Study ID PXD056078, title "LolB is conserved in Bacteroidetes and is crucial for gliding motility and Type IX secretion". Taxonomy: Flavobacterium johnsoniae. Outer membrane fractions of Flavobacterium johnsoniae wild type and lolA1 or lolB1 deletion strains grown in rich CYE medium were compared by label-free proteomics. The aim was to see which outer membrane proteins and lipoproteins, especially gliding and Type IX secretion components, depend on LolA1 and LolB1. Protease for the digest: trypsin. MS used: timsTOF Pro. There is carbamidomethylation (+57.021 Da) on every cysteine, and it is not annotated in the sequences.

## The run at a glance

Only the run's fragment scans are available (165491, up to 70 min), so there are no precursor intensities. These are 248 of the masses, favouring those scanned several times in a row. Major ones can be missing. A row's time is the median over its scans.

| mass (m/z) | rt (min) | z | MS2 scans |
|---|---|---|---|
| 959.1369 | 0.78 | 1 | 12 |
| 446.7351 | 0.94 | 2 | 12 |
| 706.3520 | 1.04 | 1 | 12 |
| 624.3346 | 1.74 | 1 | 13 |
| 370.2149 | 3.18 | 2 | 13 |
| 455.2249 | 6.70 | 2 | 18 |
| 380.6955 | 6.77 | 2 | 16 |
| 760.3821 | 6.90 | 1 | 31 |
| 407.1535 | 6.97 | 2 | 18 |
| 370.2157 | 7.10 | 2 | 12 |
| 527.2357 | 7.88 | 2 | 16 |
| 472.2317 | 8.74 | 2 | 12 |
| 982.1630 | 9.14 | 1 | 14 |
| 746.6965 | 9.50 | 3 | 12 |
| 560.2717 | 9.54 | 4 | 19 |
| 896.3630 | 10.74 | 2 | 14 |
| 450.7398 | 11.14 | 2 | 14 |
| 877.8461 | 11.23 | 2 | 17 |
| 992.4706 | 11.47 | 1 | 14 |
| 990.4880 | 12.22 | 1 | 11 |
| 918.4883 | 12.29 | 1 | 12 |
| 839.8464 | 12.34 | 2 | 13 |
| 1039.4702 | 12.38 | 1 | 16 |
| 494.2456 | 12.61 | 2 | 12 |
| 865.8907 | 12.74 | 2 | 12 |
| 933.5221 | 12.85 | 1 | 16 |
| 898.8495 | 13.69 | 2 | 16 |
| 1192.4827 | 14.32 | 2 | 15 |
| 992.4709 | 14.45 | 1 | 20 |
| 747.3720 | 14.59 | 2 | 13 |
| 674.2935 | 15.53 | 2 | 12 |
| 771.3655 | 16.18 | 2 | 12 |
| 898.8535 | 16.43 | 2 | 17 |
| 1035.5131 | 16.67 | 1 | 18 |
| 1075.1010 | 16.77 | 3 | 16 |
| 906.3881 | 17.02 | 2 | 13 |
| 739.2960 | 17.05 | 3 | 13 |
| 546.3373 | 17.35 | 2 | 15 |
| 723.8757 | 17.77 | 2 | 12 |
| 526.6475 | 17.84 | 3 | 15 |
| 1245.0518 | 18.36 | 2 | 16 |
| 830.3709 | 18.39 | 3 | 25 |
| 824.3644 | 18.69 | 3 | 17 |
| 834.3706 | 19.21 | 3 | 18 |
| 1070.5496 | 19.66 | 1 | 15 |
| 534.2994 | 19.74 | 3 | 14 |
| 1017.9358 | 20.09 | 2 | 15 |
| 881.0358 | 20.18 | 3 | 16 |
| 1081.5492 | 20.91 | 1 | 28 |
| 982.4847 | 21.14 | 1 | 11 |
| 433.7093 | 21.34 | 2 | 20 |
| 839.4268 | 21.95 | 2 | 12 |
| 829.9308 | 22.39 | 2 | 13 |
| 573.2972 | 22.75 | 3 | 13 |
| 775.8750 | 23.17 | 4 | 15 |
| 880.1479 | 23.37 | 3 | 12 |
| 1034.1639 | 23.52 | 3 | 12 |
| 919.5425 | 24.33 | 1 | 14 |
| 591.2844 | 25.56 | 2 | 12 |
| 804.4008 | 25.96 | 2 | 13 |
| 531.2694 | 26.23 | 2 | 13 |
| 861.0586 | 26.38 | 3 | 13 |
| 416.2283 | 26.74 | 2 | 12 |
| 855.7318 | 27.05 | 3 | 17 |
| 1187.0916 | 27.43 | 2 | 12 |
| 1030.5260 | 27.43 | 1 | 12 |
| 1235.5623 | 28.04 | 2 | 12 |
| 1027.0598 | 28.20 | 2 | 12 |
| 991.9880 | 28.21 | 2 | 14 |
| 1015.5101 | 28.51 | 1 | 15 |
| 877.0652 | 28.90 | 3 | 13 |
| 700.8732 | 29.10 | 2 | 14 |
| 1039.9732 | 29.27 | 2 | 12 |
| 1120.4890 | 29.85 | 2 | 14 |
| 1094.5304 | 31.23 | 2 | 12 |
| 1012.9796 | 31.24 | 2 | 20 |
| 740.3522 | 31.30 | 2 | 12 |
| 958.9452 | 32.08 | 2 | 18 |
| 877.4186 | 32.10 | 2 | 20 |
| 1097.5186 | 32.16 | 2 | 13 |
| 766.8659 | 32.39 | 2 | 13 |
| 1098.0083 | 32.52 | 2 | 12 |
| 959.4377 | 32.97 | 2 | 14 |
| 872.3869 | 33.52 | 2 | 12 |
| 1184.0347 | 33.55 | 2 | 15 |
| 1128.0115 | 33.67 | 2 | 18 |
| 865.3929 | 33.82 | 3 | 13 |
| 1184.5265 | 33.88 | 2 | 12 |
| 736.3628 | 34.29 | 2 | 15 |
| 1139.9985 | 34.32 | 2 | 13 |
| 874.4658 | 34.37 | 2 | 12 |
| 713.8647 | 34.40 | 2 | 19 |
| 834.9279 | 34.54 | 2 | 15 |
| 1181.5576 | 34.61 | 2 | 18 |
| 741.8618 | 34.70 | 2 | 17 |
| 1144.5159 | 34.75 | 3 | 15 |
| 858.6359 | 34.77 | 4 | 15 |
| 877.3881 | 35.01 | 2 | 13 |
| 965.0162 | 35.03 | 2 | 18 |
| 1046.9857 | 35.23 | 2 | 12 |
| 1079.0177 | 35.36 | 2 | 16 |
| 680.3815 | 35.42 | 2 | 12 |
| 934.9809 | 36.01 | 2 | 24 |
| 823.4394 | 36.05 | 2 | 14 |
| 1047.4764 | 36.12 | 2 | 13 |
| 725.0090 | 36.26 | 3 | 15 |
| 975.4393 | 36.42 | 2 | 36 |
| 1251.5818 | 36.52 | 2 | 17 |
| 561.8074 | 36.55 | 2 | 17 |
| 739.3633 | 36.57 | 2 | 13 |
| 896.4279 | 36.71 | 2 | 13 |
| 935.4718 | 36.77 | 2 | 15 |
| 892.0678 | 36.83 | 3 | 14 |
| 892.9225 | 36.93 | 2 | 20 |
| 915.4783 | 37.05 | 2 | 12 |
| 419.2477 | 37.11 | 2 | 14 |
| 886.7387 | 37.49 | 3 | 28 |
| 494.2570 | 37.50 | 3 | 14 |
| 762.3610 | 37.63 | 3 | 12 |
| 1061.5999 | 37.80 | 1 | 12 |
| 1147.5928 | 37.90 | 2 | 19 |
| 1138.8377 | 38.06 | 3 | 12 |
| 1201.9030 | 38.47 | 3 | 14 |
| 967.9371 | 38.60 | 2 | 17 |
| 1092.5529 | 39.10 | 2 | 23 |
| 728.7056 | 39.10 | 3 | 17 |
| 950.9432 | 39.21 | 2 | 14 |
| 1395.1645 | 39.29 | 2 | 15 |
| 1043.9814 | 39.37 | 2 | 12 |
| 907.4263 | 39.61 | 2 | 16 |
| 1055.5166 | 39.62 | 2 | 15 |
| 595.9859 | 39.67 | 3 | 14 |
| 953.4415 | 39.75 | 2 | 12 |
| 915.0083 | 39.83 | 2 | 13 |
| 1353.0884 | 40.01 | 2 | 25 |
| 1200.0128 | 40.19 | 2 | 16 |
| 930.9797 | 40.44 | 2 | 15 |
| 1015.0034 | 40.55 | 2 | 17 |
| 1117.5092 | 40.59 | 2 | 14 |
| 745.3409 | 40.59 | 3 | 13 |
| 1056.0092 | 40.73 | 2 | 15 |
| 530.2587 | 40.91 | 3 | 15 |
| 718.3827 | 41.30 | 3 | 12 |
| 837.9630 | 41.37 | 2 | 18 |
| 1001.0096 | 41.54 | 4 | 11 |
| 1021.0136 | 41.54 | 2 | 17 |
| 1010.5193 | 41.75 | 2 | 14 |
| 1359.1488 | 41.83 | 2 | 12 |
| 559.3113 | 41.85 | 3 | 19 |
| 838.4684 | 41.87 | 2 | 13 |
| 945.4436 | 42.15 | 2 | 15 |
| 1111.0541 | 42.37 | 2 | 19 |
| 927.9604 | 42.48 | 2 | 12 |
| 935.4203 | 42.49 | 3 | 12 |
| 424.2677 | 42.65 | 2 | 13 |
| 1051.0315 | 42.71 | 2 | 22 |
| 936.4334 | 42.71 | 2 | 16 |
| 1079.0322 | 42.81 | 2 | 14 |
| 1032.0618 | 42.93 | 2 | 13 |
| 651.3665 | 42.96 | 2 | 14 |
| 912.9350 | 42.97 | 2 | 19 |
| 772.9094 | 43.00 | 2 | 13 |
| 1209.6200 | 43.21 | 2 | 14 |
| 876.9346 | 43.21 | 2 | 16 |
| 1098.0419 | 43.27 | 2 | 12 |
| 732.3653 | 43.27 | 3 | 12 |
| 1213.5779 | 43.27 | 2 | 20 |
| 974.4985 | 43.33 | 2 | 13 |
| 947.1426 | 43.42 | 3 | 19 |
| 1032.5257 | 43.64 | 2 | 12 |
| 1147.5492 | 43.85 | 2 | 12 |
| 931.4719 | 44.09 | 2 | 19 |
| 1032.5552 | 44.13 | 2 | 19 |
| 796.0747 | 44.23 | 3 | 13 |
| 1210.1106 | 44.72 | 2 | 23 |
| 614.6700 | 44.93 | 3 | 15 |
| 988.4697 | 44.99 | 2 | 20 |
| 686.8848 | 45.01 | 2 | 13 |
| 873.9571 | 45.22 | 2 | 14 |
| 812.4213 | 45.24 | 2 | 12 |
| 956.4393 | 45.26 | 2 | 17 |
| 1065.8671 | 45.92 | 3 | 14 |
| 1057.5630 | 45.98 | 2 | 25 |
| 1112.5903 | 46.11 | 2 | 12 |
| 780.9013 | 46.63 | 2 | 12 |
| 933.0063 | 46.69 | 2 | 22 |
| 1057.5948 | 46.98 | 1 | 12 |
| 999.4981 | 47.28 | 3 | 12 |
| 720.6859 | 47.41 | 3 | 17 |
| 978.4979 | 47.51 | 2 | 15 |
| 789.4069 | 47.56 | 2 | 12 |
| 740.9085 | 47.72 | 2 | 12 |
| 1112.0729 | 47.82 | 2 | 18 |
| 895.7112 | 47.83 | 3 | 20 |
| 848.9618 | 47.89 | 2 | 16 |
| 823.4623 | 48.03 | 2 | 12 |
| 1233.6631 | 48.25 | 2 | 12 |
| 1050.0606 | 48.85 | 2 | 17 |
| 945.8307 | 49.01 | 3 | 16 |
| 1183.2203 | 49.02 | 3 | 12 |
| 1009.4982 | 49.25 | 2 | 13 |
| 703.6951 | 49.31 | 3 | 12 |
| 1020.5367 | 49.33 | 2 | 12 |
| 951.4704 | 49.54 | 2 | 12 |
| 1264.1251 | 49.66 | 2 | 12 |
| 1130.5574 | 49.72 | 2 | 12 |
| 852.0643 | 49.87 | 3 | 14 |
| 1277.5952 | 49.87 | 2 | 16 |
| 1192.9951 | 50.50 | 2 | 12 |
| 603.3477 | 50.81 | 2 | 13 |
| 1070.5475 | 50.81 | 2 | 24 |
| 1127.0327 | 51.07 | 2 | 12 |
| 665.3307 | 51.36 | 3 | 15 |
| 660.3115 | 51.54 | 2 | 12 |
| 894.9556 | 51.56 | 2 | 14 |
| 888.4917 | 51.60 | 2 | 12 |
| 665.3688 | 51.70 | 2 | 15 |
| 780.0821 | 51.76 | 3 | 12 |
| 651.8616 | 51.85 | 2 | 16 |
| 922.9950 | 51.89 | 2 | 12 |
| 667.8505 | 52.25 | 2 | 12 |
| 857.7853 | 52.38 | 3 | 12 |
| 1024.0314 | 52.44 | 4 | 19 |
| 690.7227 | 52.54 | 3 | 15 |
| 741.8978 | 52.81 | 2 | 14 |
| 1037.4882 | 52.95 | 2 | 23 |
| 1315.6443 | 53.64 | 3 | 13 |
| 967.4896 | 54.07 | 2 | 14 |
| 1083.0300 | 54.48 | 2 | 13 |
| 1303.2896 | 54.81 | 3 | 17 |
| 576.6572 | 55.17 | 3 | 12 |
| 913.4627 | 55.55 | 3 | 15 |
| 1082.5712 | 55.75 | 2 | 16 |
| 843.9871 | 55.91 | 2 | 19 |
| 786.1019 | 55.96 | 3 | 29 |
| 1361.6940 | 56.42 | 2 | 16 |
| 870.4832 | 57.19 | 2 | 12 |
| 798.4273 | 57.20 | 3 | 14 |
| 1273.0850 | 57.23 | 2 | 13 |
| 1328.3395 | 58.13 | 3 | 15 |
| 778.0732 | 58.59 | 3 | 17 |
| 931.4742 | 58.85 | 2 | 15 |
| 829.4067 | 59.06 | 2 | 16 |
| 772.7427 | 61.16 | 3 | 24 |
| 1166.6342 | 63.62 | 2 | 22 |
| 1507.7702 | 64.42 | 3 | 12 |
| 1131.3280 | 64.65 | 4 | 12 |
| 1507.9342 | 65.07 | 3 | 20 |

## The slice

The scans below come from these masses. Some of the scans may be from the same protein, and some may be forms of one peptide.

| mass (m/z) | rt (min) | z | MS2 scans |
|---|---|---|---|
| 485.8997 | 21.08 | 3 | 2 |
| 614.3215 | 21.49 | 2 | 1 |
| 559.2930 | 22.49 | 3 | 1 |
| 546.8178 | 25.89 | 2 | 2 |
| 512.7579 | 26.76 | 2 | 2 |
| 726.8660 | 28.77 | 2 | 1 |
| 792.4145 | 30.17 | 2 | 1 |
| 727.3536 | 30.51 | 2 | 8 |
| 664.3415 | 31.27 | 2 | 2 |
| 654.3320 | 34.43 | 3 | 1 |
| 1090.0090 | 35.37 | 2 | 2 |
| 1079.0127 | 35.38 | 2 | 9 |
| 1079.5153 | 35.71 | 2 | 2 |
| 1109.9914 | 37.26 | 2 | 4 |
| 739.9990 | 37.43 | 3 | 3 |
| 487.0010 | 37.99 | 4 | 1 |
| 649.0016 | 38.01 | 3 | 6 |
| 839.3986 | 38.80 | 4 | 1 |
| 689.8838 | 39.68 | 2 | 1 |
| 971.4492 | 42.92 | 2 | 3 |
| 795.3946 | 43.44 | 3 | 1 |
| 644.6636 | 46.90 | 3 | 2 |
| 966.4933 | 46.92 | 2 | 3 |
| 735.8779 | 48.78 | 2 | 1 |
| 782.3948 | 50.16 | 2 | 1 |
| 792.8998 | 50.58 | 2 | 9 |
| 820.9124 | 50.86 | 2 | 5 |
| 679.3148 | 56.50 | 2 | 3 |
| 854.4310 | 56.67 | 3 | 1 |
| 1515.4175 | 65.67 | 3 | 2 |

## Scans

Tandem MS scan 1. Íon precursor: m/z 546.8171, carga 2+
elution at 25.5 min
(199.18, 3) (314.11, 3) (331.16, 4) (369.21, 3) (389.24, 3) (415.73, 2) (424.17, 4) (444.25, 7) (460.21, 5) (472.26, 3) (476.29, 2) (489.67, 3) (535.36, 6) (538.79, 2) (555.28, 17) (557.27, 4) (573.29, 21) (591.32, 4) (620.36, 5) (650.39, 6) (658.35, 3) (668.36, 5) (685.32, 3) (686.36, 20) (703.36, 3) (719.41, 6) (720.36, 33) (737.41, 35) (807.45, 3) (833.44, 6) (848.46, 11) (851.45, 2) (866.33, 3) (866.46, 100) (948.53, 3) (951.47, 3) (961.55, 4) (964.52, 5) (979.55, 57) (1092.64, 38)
Identified fragments: 535.36 y(4) | 650.39 y(5) +D | 737.41 y(6) +S | 369.21 y(6)++ | 866.46 y(7) +E | 979.55 y(8) +I | 686.36 b(6) | 719.41 y(6)-H2O | 848.46 y(7)-H2O | 961.55 y(8)-H2O | 668.36 b(6)-H2O | 199.18 a(2) | 331.16 int. SDK | 444.25 int. SDKI
Leading candidate: IIESDKIFK 0.99
From: Uridine phosphorylase (SAMN05444388_110148, A0A1M5SV64)

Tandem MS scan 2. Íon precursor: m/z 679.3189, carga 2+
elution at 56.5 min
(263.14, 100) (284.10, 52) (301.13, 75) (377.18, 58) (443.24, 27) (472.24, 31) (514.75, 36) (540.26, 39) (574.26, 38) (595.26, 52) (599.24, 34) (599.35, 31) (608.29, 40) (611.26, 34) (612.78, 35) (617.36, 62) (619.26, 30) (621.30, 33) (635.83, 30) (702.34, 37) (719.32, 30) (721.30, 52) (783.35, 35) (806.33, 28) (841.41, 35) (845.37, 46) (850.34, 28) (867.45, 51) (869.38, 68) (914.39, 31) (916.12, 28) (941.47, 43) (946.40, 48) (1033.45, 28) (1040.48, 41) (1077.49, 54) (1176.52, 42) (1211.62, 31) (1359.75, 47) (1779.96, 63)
Identified fragments: 263.14 y(2) +PF | 377.18 y(3) +N | 621.30 y(5) +MI | 301.13 b(2) +NW | 574.26 b(5) +ATT | 1040.48 y(9)-NH3 | 284.10 b(2)-NH3 | 719.32 b(6)-H2O | 850.34 b(7)-H2O | 1077.49 b(9)-H2O
Leading candidate: NWATTYMINPF 0.99
From: Porin (Fjoh_1779, A5FJ03)

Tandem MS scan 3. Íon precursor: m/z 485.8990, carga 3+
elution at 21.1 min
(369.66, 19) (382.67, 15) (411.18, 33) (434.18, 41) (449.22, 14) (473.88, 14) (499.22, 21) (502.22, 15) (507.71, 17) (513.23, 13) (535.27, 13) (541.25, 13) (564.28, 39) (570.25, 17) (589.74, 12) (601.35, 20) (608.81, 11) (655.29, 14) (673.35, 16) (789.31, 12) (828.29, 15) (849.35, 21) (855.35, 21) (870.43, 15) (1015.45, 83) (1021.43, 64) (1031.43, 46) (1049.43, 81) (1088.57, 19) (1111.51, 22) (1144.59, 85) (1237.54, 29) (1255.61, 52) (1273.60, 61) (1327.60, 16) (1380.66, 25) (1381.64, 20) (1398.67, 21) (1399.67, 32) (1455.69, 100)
Identified fragments: no ion series assigned
Leading candidate: no reliable match

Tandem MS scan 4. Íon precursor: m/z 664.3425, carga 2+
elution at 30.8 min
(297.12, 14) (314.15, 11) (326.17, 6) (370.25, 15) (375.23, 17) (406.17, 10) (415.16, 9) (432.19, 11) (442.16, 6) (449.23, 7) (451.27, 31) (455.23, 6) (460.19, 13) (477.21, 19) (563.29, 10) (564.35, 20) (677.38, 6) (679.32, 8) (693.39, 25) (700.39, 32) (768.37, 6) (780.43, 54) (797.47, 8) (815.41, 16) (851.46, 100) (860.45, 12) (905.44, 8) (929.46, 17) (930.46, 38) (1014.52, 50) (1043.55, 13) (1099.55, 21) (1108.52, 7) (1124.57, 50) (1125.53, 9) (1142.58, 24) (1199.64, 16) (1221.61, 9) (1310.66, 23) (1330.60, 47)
Identified fragments: 451.27 y(3) +IYR | 564.35 y(4) +L | 693.39 y(5) +E | 780.43 y(6) +S | 851.46 y(7) +A | 1014.52 y(8) +Y | 1142.58 y(9) +Q | 314.15 b(3) +ANQ | 477.21 b(4) +Y | 1124.57 y(9)-H2O | 297.12 b(3)-NH3 | 460.19 b(4)-NH3 | 406.17 int. NQY
Leading candidate: ANQYASELIYR 0.99
From: Porin (Fjoh_1779, A5FJ03)

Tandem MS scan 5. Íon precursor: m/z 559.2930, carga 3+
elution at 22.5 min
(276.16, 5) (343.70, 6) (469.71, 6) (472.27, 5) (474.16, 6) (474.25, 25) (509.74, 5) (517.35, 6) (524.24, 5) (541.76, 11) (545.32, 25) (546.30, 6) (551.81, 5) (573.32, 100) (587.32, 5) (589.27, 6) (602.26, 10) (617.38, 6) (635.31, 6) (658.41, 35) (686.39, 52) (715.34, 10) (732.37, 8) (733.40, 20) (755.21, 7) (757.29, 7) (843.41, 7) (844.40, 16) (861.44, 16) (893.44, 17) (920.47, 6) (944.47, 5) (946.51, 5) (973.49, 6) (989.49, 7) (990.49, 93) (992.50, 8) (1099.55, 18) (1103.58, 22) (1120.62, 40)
Identified fragments: 276.16 y(2) +EK | 893.44 y(7) | 990.49 y(8) +P | 1103.58 y(9) +I | 474.25 b(4) | 573.32 b(5) +V | 686.39 b(6) +I | 343.70 b(6)++ | 545.32 a(5) | 658.41 a(6) | 602.26 int. PCSEK | 715.34 int. PCSEKL
Leading candidate: GRPYVIPCSEKLEK 0.90
From: Uridine phosphorylase (SAMN05444388_110148, A0A1M5SV64)

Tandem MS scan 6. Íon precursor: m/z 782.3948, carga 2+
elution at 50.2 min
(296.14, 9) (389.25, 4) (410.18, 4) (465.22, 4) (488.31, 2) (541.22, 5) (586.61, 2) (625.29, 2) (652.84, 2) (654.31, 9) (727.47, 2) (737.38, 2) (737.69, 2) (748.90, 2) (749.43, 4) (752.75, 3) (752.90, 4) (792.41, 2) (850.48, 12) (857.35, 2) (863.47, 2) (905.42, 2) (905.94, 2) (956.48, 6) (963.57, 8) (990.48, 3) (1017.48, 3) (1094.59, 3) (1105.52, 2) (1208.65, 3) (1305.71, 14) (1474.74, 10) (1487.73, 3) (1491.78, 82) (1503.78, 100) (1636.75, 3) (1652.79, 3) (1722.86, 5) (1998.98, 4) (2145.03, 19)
Identified fragments: no ion series assigned
Leading candidate: no peptide assigned

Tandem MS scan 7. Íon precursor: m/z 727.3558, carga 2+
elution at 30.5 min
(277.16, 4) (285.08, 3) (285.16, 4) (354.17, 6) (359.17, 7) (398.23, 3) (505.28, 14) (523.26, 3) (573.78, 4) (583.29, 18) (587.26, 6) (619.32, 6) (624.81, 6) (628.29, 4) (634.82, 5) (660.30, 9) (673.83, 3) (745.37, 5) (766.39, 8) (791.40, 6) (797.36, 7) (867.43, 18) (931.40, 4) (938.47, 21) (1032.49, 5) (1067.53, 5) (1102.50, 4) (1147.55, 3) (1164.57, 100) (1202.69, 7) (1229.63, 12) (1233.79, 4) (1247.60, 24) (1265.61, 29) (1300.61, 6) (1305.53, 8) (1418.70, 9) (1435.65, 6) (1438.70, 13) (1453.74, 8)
Identified fragments: 505.28 y(4) | 619.32 y(5) +N | 766.39 y(6) +F | 867.43 y(7) +T | 938.47 y(8) +A | 1067.53 y(9) +E | 1164.57 y(10) +P | 1265.61 y(11) +T | 587.26 b(6) | 277.16 y(2)-NH3 | 1147.55 y(10)-NH3 | 573.78 y(10)-H2O++ | 1247.60 y(11)-H2O | 624.81 y(11)-NH3++ | 931.40 b(9)-H2O | 660.30 int. PEATFN
Leading candidate: TSTPEATFNPNFK 0.99
From: Porin (Fjoh_1779, A5FJ03)

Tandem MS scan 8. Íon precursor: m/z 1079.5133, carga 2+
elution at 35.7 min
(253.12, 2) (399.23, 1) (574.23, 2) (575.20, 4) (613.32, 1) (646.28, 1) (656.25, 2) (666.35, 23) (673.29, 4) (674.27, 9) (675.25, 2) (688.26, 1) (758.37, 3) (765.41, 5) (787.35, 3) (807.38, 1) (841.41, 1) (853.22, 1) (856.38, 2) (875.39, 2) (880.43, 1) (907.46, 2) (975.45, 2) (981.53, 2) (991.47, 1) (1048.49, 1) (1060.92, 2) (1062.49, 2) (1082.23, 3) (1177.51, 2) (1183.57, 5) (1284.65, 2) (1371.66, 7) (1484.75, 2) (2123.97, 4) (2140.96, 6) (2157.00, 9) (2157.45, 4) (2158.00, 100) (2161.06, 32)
Identified fragments: 666.35 y(6) | 765.41 y(7) +V | 880.43 y(8) +D | 1183.57 y(11) +TTT | 1284.65 y(12) +T | 1371.66 y(13) +S | 1484.75 y(14) +I | 575.20 b(6) | 674.27 b(7) +V | 787.35 b(8) +I | 975.45 b(10) +ST | 1177.51 b(12) +TT | 841.41 y(16)-NH3++ | 656.25 b(7)-H2O | 856.38 b(9)-H2O | 646.28 a(7) | 2158.00 prec
Leading candidate: TDADGN[Deamidated]VISTTTTDVPTSFSK 0.80
From: Porin (Fjoh_1779, A5FJ03), if the peptide is right

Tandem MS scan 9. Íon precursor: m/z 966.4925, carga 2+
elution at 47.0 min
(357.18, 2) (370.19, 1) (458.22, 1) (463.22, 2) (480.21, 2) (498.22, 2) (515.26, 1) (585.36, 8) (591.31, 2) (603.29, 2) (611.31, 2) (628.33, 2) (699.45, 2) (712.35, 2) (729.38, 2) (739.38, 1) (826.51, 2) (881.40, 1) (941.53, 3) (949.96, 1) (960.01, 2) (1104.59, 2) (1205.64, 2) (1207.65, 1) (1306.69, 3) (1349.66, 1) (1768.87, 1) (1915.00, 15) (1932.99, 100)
Identified fragments: 463.22 y(5) | 591.31 b(5) | 515.26 y(11)-H2O++ | 1768.87 b(17)-NH3
Leading candidate: YKGLEFFGTIELASGGDK 0.60
From: Porin (Fjoh_1779, A5FJ03), if the peptide is right

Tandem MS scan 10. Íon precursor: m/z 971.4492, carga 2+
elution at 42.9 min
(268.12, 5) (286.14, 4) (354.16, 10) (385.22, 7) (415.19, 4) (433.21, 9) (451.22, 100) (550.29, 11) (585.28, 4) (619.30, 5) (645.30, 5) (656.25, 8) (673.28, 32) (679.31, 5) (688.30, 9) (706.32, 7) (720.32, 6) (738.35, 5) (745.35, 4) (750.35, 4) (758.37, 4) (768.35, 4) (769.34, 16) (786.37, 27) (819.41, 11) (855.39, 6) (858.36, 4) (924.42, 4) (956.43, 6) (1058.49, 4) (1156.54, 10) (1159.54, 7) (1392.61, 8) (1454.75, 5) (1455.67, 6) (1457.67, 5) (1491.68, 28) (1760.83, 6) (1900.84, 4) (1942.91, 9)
Identified fragments: 354.16 y(3) +TSF | 451.22 y(4) +P | 550.29 y(5) +V | 1156.54 y(11) | 673.28 b(7) | 786.37 b(8) +I | 1392.61 b(14) | 1491.68 b(15) +V | 433.21 y(4)-H2O | 656.25 b(7)-NH3 | 768.35 b(8)-H2O | 769.34 b(8)-NH3 | 855.39 b(9)-H2O | 956.43 b(10)-H2O | 758.37 a(8)
Leading candidate: TDADGNVISTTTTDVPTSF 0.90
From: Porin (Fjoh_1779, A5FJ03)

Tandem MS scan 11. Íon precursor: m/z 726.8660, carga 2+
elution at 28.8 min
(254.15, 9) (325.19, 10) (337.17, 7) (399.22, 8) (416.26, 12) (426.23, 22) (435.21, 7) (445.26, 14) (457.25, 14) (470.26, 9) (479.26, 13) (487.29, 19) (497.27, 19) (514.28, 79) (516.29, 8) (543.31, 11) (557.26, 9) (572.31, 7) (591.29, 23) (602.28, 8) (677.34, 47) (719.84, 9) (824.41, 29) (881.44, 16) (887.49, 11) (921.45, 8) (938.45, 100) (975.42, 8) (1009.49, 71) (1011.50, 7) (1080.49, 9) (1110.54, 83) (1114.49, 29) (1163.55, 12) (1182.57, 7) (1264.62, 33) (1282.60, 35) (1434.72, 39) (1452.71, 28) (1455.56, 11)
Identified fragments: 457.25 y(4) | 514.28 y(5) +G | 677.34 y(6) +Y | 824.41 y(7) +F | 881.44 y(8) +G | 938.45 y(9) +G | 1009.49 y(10) +A | 1110.54 y(11) +T | 591.29 y(12)++ +A | 1282.60 y(13) +T | 572.31 b(7) | 1163.55 y(12)-H2O | 1264.62 y(13)-H2O | 254.15 b(3)-H2O | 325.19 b(4)-H2O | 426.23 b(5)-H2O | 497.27 b(6)-H2O | 921.45 b(10)-H2O
Leading candidate: GITATAGGFYGPQGR 0.99
From: Uridine phosphorylase (SAMN05444388_110148, A0A1M5SV64)

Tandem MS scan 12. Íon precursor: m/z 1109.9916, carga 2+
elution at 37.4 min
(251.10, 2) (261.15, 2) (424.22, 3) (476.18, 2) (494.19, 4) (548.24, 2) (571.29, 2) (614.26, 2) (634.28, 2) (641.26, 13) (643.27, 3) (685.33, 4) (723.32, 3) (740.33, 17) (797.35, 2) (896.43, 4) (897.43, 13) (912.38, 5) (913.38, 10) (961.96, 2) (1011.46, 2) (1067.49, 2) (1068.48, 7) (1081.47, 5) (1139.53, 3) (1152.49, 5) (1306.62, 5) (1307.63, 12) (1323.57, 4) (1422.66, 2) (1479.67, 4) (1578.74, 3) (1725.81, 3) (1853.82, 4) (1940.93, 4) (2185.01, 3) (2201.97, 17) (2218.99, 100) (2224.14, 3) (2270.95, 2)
Identified fragments: 261.15 y(3) +GGK | 424.22 y(4) +Y | 571.29 y(5) +F | 685.33 y(6) +N | 896.43 y(8) +PN | 1011.46 y(9) +N[Deamidated] | 1068.48 y(10) +G | 1139.53 y(11) +A | 1307.63 y(13) +PA | 1479.67 y(15) +GD | 1578.74 y(16) +V | 1725.81 y(17) +F | 1853.82 y(18) +Q | 494.19 b(4) | 641.26 b(5) +F | 740.33 b(6) +V | 797.35 b(7) +G | 912.38 b(8) +D | 1323.57 b(13) | 476.18 b(4)-H2O | 251.10 a(2) | 2218.99 prec
Leading candidate: DYSQFVGDPAAGN[Deamidated]PNNFYGGK 0.98
From: Porin (Fjoh_1779, A5FJ03)

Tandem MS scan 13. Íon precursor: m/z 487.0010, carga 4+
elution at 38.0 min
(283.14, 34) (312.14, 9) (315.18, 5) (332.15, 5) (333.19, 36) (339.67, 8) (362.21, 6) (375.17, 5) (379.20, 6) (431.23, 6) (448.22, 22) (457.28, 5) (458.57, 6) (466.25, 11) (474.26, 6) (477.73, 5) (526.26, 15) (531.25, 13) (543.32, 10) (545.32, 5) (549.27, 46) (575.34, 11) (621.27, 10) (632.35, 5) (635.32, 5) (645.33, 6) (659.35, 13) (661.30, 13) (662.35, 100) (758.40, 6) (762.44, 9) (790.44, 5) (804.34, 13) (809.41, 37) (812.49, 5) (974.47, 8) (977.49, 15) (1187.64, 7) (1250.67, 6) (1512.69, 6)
Identified fragments: no ion series assigned
Leading candidate: none found

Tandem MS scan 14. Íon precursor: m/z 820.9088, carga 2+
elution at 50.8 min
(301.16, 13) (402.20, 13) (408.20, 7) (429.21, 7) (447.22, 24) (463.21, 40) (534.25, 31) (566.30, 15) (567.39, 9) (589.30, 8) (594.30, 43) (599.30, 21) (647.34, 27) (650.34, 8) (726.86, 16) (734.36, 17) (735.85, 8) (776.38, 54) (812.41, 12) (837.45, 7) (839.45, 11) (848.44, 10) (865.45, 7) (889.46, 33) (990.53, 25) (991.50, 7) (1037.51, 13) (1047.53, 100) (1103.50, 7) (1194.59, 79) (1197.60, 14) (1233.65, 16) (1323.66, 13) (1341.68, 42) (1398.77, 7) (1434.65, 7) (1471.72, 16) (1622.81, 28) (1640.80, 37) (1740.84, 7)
Identified fragments: 463.21 y(5) | 534.25 y(6) +A | 647.34 y(7) +L | 776.38 y(8) +E | 889.46 y(9) +I | 990.53 y(10) +T | 1047.53 y(11) +G | 1194.59 y(12) +F | 1341.68 y(13) +F | 735.85 y(14)++ +E | 447.22 b(4) | 594.30 b(5) +F | 865.45 b(8) +GTI | 1323.66 y(13)-H2O | 726.86 y(14)-H2O++ | 429.21 b(4)-H2O | 734.36 b(7)-H2O | 566.30 a(5) | 837.45 a(8) | 812.41 prec-NH3++
Leading candidate: GLEFFGTIELASGGDK 0.99
From: Porin (Fjoh_1779, A5FJ03)

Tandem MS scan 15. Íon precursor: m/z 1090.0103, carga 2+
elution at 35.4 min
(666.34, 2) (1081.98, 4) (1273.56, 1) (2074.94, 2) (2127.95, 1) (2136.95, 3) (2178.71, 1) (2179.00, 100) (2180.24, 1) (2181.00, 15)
Identified fragments: 666.34 y(6) | 2179.00 prec
Leading candidate: TDADGNVISTTTTDVPTSFSK + a sodium ion in place of a proton (+21.982 Da) (site open) 0.40
From: Porin (Fjoh_1779, A5FJ03), if the peptide is right

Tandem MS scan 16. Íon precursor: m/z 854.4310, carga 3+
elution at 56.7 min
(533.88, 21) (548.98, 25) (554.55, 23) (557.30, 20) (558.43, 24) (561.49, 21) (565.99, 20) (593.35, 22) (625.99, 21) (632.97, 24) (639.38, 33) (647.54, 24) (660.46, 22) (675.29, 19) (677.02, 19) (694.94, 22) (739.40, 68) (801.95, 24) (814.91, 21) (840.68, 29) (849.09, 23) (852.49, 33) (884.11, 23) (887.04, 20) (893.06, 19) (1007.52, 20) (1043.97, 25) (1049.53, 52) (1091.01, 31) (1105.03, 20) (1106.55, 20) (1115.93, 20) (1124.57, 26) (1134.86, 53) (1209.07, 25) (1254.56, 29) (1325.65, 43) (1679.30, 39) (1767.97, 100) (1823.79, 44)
Identified fragments: 739.40 y(6) | 852.49 y(7) +I | 1049.53 y(18)++ | 1254.56 b(12)
Leading candidate: ASGTFSEDPYKAVDQLITYTLNK 0.60
From: Uridine phosphorylase (SAMN05444388_110148, A0A1M5SV64), if the peptide is right

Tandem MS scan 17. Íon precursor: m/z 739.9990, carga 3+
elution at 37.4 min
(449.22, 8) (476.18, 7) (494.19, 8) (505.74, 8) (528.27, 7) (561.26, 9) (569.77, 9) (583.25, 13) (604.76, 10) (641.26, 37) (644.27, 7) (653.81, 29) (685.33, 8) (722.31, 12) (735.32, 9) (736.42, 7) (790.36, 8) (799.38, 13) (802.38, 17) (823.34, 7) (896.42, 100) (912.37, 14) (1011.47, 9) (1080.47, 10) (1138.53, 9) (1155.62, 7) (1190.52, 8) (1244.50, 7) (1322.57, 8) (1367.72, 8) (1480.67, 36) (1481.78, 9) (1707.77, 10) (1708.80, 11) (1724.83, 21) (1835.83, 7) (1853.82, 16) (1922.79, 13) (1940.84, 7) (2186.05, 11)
Compared with scan 12, this peptide measures about 0.99 Da lighter. Shared peaks include that scan's b(4), b(5), b(8), y(6) and y(8). Moved by the same mass: scan 12's b(13) to 1322.57, y(11) to 1138.53, y(17) to 1724.83.
Identified fragments: 685.33 y(6) | 799.38 y(7) +N | 896.42 y(8) +P | 505.74 y(9)++ +N | 1138.53 y(11) +AG | 569.77 y(11)++ | 653.81 y(13)++ +PA | 1724.83 y(17) | 494.19 b(4) | 641.26 b(5) +F | 912.37 b(8) +VGD | 1080.47 b(10) +PA | 1322.57 b(13) +AGN | 561.26 y(11)-NH3++ | 1707.77 y(17)-NH3 | 1835.83 y(18)-NH3 | 476.18 b(4)-H2O | 722.31 b(6)-H2O | 1190.52 b(12)-H2O | 1940.84 b(18)-NH3
Leading candidate: DYSQFVGDPAAGNPNNFYGGK 0.90
From: Porin (Fjoh_1779, A5FJ03)

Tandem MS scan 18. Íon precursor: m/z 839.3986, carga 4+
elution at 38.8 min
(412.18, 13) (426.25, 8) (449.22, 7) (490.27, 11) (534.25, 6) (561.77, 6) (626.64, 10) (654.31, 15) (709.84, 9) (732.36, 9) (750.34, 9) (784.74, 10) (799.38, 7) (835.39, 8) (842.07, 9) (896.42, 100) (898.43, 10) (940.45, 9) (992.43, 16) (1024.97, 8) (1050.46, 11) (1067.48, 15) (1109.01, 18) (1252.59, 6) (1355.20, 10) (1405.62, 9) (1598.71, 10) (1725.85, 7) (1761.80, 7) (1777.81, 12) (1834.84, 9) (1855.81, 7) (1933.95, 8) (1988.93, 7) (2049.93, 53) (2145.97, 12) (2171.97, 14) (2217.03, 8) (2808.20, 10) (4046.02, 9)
Compared with scan 17, the neutral mass is about 1136.59 Da heavier. Recurring here: that scan's y(7) and y(8). Moved by the same mass: scan 17's b(5) to 1777.81 (b(14) here), b(10) to 2217.03 (b(19) here).
Identified fragments: 799.38 y(7) | 896.42 y(8) +P | 1067.48 y(10) +GN | 534.25 y(10)++ | 490.27 b(4) | 732.36 b(6) +NQ | 1252.59 b(10) | 1777.81 b(14) | 1024.97 b(17)++ +VGD | 2145.97 b(18) +P | 2217.03 b(19) +A | 1109.01 b(19)++ | 1050.46 y(10)-NH3 | 1834.84 y(18)-H2O | 992.43 b(8)-NH3
Leading candidate: LNYVNQNYKDYSQFVGDPAAGNPNNFYGGK 0.90
From: Porin (Fjoh_1779, A5FJ03)

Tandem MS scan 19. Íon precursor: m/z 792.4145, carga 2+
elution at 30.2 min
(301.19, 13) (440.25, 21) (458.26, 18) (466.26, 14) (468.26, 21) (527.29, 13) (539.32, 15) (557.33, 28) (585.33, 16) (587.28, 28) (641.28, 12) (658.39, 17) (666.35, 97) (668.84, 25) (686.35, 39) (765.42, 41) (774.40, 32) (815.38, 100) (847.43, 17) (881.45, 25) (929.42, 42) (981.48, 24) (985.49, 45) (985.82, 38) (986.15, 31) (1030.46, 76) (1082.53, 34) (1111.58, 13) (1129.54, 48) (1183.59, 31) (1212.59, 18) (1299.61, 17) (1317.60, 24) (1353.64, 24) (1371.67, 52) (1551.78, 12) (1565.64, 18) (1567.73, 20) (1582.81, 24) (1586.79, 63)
Identified fragments: 468.26 y(4) | 666.35 y(6) +PT | 765.42 y(7) +V | 981.48 y(9) +TD | 1082.53 y(10) +T | 1183.59 y(11) +T | 1371.67 y(13) +ST | 686.35 y(13)++ | 1353.64 y(13)-H2O | 585.33 b(6)-H2O
Leading candidate: VISTTTTDVPTSFSK 0.90
From: Porin (Fjoh_1779, A5FJ03)

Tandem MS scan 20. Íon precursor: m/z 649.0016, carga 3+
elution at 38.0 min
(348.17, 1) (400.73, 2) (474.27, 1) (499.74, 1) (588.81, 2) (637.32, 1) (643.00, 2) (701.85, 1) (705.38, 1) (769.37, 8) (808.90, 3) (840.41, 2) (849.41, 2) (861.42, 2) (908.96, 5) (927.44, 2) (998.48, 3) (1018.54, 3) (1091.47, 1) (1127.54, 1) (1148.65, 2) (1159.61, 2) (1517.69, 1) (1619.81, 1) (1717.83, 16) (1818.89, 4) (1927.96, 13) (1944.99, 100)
Identified fragments: 769.37 y(6) | 840.41 y(7) +A | 927.44 y(8) +S | 998.48 y(9) +A | 499.74 y(9)++ | 701.85 y(12)++ +KFE | 1517.69 y(13) +D | 808.90 y(14)++ +V | 1717.83 y(15) +T | 908.96 y(16)++ +V | 474.27 b(8)++ | 1018.54 b(9) +A | 588.81 b(11)++ +SA | 849.41 b(15)++ | 348.17 y(5)-NH3++ | 400.73 b(7)-H2O++ | 1159.61 b(11)-NH3 | 643.00 prec-H2O+++ | 1944.99 prec
Leading candidate: KVTVDKFEASAGWFMTK 0.99
From: Porin (Fjoh_1779, A5FJ03)

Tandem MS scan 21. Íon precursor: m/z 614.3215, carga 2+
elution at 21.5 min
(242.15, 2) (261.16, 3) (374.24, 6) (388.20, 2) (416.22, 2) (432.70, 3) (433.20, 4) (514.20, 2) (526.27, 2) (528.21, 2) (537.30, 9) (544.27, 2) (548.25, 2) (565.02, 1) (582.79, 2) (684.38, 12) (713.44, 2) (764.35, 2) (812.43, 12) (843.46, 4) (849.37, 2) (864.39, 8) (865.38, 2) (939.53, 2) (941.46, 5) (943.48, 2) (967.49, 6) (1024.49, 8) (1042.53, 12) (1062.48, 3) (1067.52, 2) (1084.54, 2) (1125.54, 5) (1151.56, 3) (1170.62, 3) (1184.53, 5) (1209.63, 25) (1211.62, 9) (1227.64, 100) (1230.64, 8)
Identified fragments: 374.24 y(4) | 537.30 y(5) +Y | 684.38 y(6) +F | 812.43 y(7) +Q | 941.46 y(8) +E | 1042.53 y(9) +T | 1170.62 y(10) +K | 416.22 b(4) | 544.27 b(5) +Q | 967.49 b(8) +FYL | 526.27 b(5)-H2O | 1227.64 prec
Leading candidate: GKTEQFYLGGK 0.99
From: Porin (Fjoh_1779, A5FJ03)

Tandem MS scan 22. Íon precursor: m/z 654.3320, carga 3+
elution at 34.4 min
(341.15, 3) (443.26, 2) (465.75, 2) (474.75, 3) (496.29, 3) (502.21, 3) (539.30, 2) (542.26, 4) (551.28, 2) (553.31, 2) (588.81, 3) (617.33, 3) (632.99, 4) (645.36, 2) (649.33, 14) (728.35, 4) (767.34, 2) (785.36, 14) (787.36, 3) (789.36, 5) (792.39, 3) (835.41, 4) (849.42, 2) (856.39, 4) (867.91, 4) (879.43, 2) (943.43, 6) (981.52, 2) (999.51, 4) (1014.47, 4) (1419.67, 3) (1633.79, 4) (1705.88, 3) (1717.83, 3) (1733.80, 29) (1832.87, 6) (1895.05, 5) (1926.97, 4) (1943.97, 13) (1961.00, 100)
Relative to scan 20, the neutral mass is about 15.99 Da heavier. The peaks in common include scan 20's b(11)++. Shifted by that mass: that scan's y(6) to 785.36, y(7) to 856.39, y(8) to 943.43, y(9) to 1014.47, y(15) to 1733.80.
Identified fragments: 542.26 y(4) | 728.35 y(5) +W | 785.36 y(6) +G | 856.39 y(7) +A | 943.43 y(8) +S | 1014.47 y(9) +A | 767.34 y(13)++ | 1733.80 y(15) +TV | 1832.87 y(16) +V | 553.31 b(10)++ | 588.81 b(11)++ +A | 617.33 b(12)++ +G | 879.43 y(8)-CH4SO | 465.75 b(8)-NH3++ | 632.99 prec-CH4SO+++
Leading candidate: KVTVDKFEASAGWFM[Oxidation]TK 0.99
From: Porin (Fjoh_1779, A5FJ03)

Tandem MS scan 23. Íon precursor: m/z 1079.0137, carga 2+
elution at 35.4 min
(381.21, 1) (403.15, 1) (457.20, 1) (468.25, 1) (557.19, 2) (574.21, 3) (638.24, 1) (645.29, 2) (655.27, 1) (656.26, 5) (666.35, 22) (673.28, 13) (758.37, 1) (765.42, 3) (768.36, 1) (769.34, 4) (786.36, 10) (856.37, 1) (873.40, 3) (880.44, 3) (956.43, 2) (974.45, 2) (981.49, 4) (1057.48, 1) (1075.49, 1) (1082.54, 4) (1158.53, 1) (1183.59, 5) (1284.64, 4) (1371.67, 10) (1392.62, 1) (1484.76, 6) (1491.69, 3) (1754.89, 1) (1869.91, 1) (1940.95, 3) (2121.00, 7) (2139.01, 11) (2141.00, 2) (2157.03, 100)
Against scan 10, the neutral mass is about 215.13 Da heavier. Shared peaks include scan 10's b(7), b(8), b(14) and b(15). Moved by the same mass: that scan's y(4) to 666.35 (y(6) here), y(5) to 765.42 (y(7) here), y(11) to 1371.67 (y(13) here).
Identified fragments: 381.21 y(3) +FSK | 468.25 y(4) +S | 666.35 y(6) +PT | 765.42 y(7) +V | 880.44 y(8) +D | 981.49 y(9) +T | 1082.54 y(10) +T | 1183.59 y(11) +T | 1284.64 y(12) +T | 1371.67 y(13) +S | 1484.76 y(14) +I | 1754.89 y(17) +GNV | 1869.91 y(18) +D | 1940.95 y(19) +A | 403.15 b(4) | 574.21 b(6) +GN | 673.28 b(7) +V | 786.36 b(8) +I | 873.40 b(9) +S | 974.45 b(10) +T | 1075.49 b(11) +T | 1392.62 b(14) +TTD | 1491.69 b(15) +V | 557.19 b(6)-NH3 | 655.27 b(7)-H2O | 656.26 b(7)-NH3 | 768.36 b(8)-H2O | 769.34 b(8)-NH3 | 856.37 b(9)-NH3 | 956.43 b(10)-H2O | 1057.48 b(11)-H2O | 1158.53 b(12)-H2O | 645.29 a(7) | 758.37 a(8) | 2157.03 prec
Leading candidate: TDADGNVISTTTTDVPTSFSK 0.99
From: Porin (Fjoh_1779, A5FJ03)

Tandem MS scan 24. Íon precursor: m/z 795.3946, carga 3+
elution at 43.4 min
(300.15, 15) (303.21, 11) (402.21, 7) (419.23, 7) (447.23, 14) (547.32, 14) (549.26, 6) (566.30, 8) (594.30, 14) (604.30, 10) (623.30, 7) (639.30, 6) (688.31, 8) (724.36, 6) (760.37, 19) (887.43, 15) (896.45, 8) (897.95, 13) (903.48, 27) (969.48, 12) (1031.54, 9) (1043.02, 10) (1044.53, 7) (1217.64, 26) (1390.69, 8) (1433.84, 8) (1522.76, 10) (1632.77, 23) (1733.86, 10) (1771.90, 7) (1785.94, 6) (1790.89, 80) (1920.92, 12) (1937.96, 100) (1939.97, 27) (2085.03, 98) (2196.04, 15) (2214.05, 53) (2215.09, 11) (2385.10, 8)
Compared with scan 14, this peptide measures about 743.36 Da heavier. Shared peaks include that scan's b(4) and b(5). Shifted by that mass: that scan's y(7) to 1390.69 (y(14) here), y(10) to 1733.86 (y(17) here), y(11) to 1790.89 (y(18) here), y(12) to 1937.96 (y(19) here), y(13) to 2085.03 (y(20) here).
Identified fragments: 303.21 y(2) +KR | 639.30 y(13)++ | 1390.69 y(14) +L | 760.37 y(15)++ +E | 1733.86 y(17) +TI | 1790.89 y(18) +G | 1937.96 y(19) +F | 969.48 y(19)++ | 2085.03 y(20) +F | 1043.02 y(20)++ | 2214.05 y(21) +E | 300.15 b(3) +GLE | 447.23 b(4) +F | 594.30 b(5) +F | 887.43 y(18)-NH3++ | 1920.92 y(19)-NH3 | 2196.04 y(21)-H2O | 566.30 a(5)
Leading candidate: GLEFFGTIELASGGDKAGTDDKR 0.90
From: Porin (Fjoh_1779, A5FJ03)

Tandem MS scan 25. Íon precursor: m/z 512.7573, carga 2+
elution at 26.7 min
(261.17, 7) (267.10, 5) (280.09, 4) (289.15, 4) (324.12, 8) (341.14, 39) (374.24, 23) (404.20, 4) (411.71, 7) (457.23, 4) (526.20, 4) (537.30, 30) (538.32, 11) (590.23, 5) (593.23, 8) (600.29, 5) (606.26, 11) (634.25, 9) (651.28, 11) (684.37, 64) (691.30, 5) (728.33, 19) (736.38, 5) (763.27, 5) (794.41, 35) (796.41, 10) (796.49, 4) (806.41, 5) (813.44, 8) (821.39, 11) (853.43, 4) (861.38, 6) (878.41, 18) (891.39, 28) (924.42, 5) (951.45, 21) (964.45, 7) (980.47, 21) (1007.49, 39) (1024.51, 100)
Against scan 21, this peptide measures about 203.13 Da lighter. The peaks in common include that scan's y(4), y(5) and y(6). Moved by the same mass: that scan's b(5) to 341.14 (b(3) here).
Identified fragments: 374.24 y(4) | 537.30 y(5) +Y | 684.37 y(6) +F | 341.14 b(3) +T[Dehydrated]EQ | 651.28 b(5) +FY | 821.39 b(7) +LG | 878.41 b(8) +G | 324.12 b(3)-NH3 | 634.25 b(5)-NH3 | 861.38 b(8)-NH3 | 1024.51 prec
Leading candidate: T[Dehydrated]EQFYLGGK 0.60; else TE[Dehydrated]QFYLGGK 0.30
Same sequence; the site is what is uncertain.
From: Porin (Fjoh_1779, A5FJ03)

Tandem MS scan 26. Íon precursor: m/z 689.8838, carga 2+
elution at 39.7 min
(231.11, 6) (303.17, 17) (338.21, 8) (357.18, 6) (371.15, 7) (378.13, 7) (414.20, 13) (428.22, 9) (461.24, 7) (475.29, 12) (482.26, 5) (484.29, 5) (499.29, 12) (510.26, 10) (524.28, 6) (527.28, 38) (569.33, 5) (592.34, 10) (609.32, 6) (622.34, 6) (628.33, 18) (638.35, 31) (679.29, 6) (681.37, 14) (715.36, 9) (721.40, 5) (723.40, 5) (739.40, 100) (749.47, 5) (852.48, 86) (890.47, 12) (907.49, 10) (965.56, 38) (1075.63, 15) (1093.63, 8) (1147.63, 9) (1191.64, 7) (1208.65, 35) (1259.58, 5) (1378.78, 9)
Identified fragments: 475.29 y(4) | 638.35 y(5) +Y | 739.40 y(6) +T | 852.48 y(7) +I | 965.56 y(8) +L | 1093.63 y(9) +Q | 1208.65 y(10) +D | 414.20 b(4) | 527.28 b(5) +L | 721.40 y(6)-H2O | 1075.63 y(9)-H2O | 1191.64 y(10)-NH3 | 510.26 b(5)-NH3 | 723.40 b(7)-H2O | 499.29 a(5) | 681.37 prec-NH3++ | 357.18 int. DQL
Leading candidate: AVDQLITYTLNK 0.99
From: Uridine phosphorylase (SAMN05444388_110148, A0A1M5SV64)

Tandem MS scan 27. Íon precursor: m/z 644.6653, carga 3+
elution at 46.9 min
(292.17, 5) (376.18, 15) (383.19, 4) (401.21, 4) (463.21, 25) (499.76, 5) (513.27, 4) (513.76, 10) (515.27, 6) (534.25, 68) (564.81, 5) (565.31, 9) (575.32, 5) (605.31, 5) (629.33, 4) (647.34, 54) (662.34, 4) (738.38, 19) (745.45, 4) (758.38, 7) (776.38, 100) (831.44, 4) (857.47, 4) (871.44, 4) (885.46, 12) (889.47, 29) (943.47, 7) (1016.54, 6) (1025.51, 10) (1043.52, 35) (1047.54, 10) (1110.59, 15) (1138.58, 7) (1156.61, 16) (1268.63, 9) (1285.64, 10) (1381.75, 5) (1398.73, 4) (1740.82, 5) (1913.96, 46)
Against scan 14, this peptide measures about 291.17 Da heavier. Recurring here: that scan's y(5), y(6), y(7), y(8), y(9) and y(11). Moved by the same mass: scan 14's b(4) to 738.38 (b(6) here), b(5) to 885.46 (b(7) here), b(8) to 1156.61 (b(10) here).
Identified fragments: 376.18 y(4) | 463.21 y(5) +S | 534.25 y(6) +A | 647.34 y(7) +L | 776.38 y(8) +E | 889.47 y(9) +I | 1047.54 y(11) +GT | 292.17 b(2) +YK | 738.38 b(6) | 885.46 b(7) +F | 1043.52 b(9) +GT | 1156.61 b(10) +I | 1285.64 b(11) +E | 1398.73 b(12) +L | 629.33 y(7)-H2O | 871.44 y(9)-H2O | 515.27 y(11)-H2O++ | 1025.51 b(9)-H2O | 513.76 b(9)-NH3++ | 1138.58 b(10)-H2O | 1268.63 b(11)-NH3 | 401.21 int. GTIE
Leading candidate: YKGLEFFGTIELASGGDK 0.99
From: Porin (Fjoh_1779, A5FJ03)

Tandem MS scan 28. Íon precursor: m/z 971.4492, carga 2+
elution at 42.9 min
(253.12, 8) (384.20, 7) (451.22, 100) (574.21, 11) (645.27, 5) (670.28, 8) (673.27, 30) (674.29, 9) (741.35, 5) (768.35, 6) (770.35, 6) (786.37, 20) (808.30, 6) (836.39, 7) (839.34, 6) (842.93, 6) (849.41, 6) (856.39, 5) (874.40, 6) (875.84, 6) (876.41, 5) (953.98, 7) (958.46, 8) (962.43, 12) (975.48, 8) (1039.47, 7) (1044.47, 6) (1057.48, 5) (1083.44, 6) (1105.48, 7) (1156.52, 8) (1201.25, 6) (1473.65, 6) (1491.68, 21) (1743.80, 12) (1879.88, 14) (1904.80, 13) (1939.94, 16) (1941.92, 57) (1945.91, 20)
Same precursor as scan 10 and at about the same time. Shared peaks include that scan's b(7), b(8), b(15), y(4) and y(11).
Identified fragments: 253.12 y(2) +SF | 451.22 y(4) +PT | 1156.52 y(11) | 574.21 b(6) | 673.27 b(7) +V | 786.37 b(8) +I | 1491.68 b(15) | 849.41 y(8)-H2O | 768.35 b(8)-H2O | 1057.48 b(11)-H2O | 1473.65 b(15)-H2O | 962.43 prec-H2O++
Leading candidate: TDADGNVISTTTTDVPTSF 0.90
From: Porin (Fjoh_1779, A5FJ03)

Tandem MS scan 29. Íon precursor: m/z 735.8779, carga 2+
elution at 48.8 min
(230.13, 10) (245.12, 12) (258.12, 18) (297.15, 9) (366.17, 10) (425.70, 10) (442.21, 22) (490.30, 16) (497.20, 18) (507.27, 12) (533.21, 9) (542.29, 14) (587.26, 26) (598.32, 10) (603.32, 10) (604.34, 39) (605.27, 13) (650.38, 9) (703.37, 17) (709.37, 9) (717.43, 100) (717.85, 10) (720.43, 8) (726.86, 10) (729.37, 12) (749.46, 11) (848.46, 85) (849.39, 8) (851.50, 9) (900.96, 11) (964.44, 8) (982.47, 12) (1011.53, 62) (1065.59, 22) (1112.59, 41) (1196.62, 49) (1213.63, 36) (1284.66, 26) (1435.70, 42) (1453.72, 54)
Identified fragments: 490.30 y(4) | 604.34 y(5) +N | 717.43 y(6) +I | 848.46 y(7) +M | 1011.53 y(8) +Y | 1112.59 y(9) +T | 1213.63 y(10) +T | 1284.66 y(11) +A | 258.12 b(2) +WA | 442.21 b(4)-H2O | 605.27 b(5)-H2O | 849.39 b(7)-H2O | 230.13 a(2) | 726.86 prec-H2O++ | 366.17 int. TTY
Leading candidate: WATTYMINPFVK 0.99
From: Porin (Fjoh_1779, A5FJ03)

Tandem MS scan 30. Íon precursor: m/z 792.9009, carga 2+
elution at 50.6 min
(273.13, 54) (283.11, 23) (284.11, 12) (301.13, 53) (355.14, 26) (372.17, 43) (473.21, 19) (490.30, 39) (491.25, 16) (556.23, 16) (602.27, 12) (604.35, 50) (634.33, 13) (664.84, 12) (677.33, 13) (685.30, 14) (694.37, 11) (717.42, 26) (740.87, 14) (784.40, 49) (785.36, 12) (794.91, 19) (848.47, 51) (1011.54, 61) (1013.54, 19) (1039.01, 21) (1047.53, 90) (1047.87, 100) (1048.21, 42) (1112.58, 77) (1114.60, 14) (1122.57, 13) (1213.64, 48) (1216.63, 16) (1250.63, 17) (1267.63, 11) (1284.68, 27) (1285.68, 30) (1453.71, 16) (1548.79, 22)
Relative to scan 29, the neutral mass is about 114.05 Da heavier. Shared peaks include that scan's y(4), y(5), y(6), y(7), y(8), y(9), y(10) and y(11). Moved by the same mass: scan 29's b(2) to 372.17 (b(3) here).
Identified fragments: 490.30 y(4) | 604.35 y(5) +N | 717.42 y(6) +I | 848.47 y(7) +M | 1011.54 y(8) +Y | 1112.58 y(9) +T | 1213.64 y(10) +T | 1284.68 y(11) +A | 301.13 b(2) +NW | 372.17 b(3) +A | 473.21 b(4) +T | 1267.63 y(11)-NH3 | 634.33 y(11)-NH3++ | 1453.71 y(12)-NH3 | 284.11 b(2)-NH3 | 355.14 b(3)-NH3 | 273.13 a(2) | 784.40 prec-NH3++ | 1285.68 y(11) isotope
Leading candidate: NWATTYMINPFVK 0.99
From: Porin (Fjoh_1779, A5FJ03)

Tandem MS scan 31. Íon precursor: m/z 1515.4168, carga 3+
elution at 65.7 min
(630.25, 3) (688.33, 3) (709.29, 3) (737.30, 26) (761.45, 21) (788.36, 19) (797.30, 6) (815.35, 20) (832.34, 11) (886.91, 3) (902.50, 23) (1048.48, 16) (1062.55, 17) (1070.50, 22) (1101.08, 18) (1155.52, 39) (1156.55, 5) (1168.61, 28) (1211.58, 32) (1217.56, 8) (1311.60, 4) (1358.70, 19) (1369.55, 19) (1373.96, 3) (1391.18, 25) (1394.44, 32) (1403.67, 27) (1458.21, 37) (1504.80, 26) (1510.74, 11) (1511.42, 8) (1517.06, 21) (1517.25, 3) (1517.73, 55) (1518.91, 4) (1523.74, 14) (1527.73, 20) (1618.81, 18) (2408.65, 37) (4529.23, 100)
Identified fragments: no ion series assigned
Leading candidate: none found

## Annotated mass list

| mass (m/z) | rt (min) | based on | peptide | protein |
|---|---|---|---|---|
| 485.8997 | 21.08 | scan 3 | unassigned | - |
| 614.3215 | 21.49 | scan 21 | GKTEQFYLGGK | Porin (A5FJ03) |
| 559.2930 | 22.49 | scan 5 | GRPYVIPCSEKLEK | Uridine phosphorylase (A0A1M5SV64) |
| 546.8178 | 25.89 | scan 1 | IIESDKIFK | Uridine phosphorylase (A0A1M5SV64) |
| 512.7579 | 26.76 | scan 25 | T[Dehydrated]EQFYLGGK (site uncertain) | Porin (A5FJ03) |
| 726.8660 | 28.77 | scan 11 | GITATAGGFYGPQGR | Uridine phosphorylase (A0A1M5SV64) |
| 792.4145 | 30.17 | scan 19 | VISTTTTDVPTSFSK | Porin (A5FJ03) |
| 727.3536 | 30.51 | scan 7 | TSTPEATFNPNFK | Porin (A5FJ03) |
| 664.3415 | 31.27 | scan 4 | ANQYASELIYR | Porin (A5FJ03) |
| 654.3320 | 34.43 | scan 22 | KVTVDKFEASAGWFM[Oxidation]TK | Porin (A5FJ03) |
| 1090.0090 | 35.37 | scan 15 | TDADGNVISTTTTDVPTSFSK with a sodium ion in place of a proton (+21.982 Da) (unlocalised) (only a guess) | Porin (A5FJ03), if the peptide is right |
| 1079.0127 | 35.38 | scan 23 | TDADGNVISTTTTDVPTSFSK | Porin (A5FJ03) |
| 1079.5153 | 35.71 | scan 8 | TDADGN[Deamidated]VISTTTTDVPTSFSK (uncertain) | Porin (A5FJ03), if the peptide is right |
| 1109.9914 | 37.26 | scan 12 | DYSQFVGDPAAGN[Deamidated]PNNFYGGK | Porin (A5FJ03) |
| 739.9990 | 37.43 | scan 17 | DYSQFVGDPAAGNPNNFYGGK | Porin (A5FJ03) |
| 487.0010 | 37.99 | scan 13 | unassigned | - |
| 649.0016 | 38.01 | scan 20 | KVTVDKFEASAGWFMTK | Porin (A5FJ03) |
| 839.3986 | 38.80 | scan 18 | LNYVNQNYKDYSQFVGDPAAGNPNNFYGGK | Porin (A5FJ03) |
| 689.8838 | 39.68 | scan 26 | AVDQLITYTLNK | Uridine phosphorylase (A0A1M5SV64) |
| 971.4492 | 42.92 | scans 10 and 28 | TDADGNVISTTTTDVPTSF | Porin (A5FJ03) |
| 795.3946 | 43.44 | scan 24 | GLEFFGTIELASGGDKAGTDDKR | Porin (A5FJ03) |
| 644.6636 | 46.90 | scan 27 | YKGLEFFGTIELASGGDK | Porin (A5FJ03) |
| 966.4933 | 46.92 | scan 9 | YKGLEFFGTIELASGGDK (uncertain) | Porin (A5FJ03), if the peptide is right |
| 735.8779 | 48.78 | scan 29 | WATTYMINPFVK | Porin (A5FJ03) |
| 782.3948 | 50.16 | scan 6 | unassigned | - |
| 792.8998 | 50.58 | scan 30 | NWATTYMINPFVK | Porin (A5FJ03) |
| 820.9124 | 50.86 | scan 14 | GLEFFGTIELASGGDK | Porin (A5FJ03) |
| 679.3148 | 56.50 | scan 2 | NWATTYMINPF | Porin (A5FJ03) |
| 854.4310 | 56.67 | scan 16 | ASGTFSEDPYKAVDQLITYTLNK (uncertain) | Uridine phosphorylase (A0A1M5SV64), if the peptide is right |
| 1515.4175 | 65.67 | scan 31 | unassigned | - |

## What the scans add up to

- Scans 1, 5, 11 and 26: 4 peptides of Uridine phosphorylase (SAMN05444388_110148, A0A1M5SV64). These scans cover residues 169-206 and 274-285 of its 289 residues. Scan 16 may belong here too.
- Scans 2, 4, 7, 10, 12, 14, 17, 18, 19, 20, 21, 22, 23, 24, 25, 27, 28, 29 and 30: 16 peptides of Porin (Fjoh_1779, A5FJ03). These scans cover residues 310-381, 383-393, 395-405, 420-436 and 442-471 of its 483 residues. Scans 8, 9 and 15 may belong here too.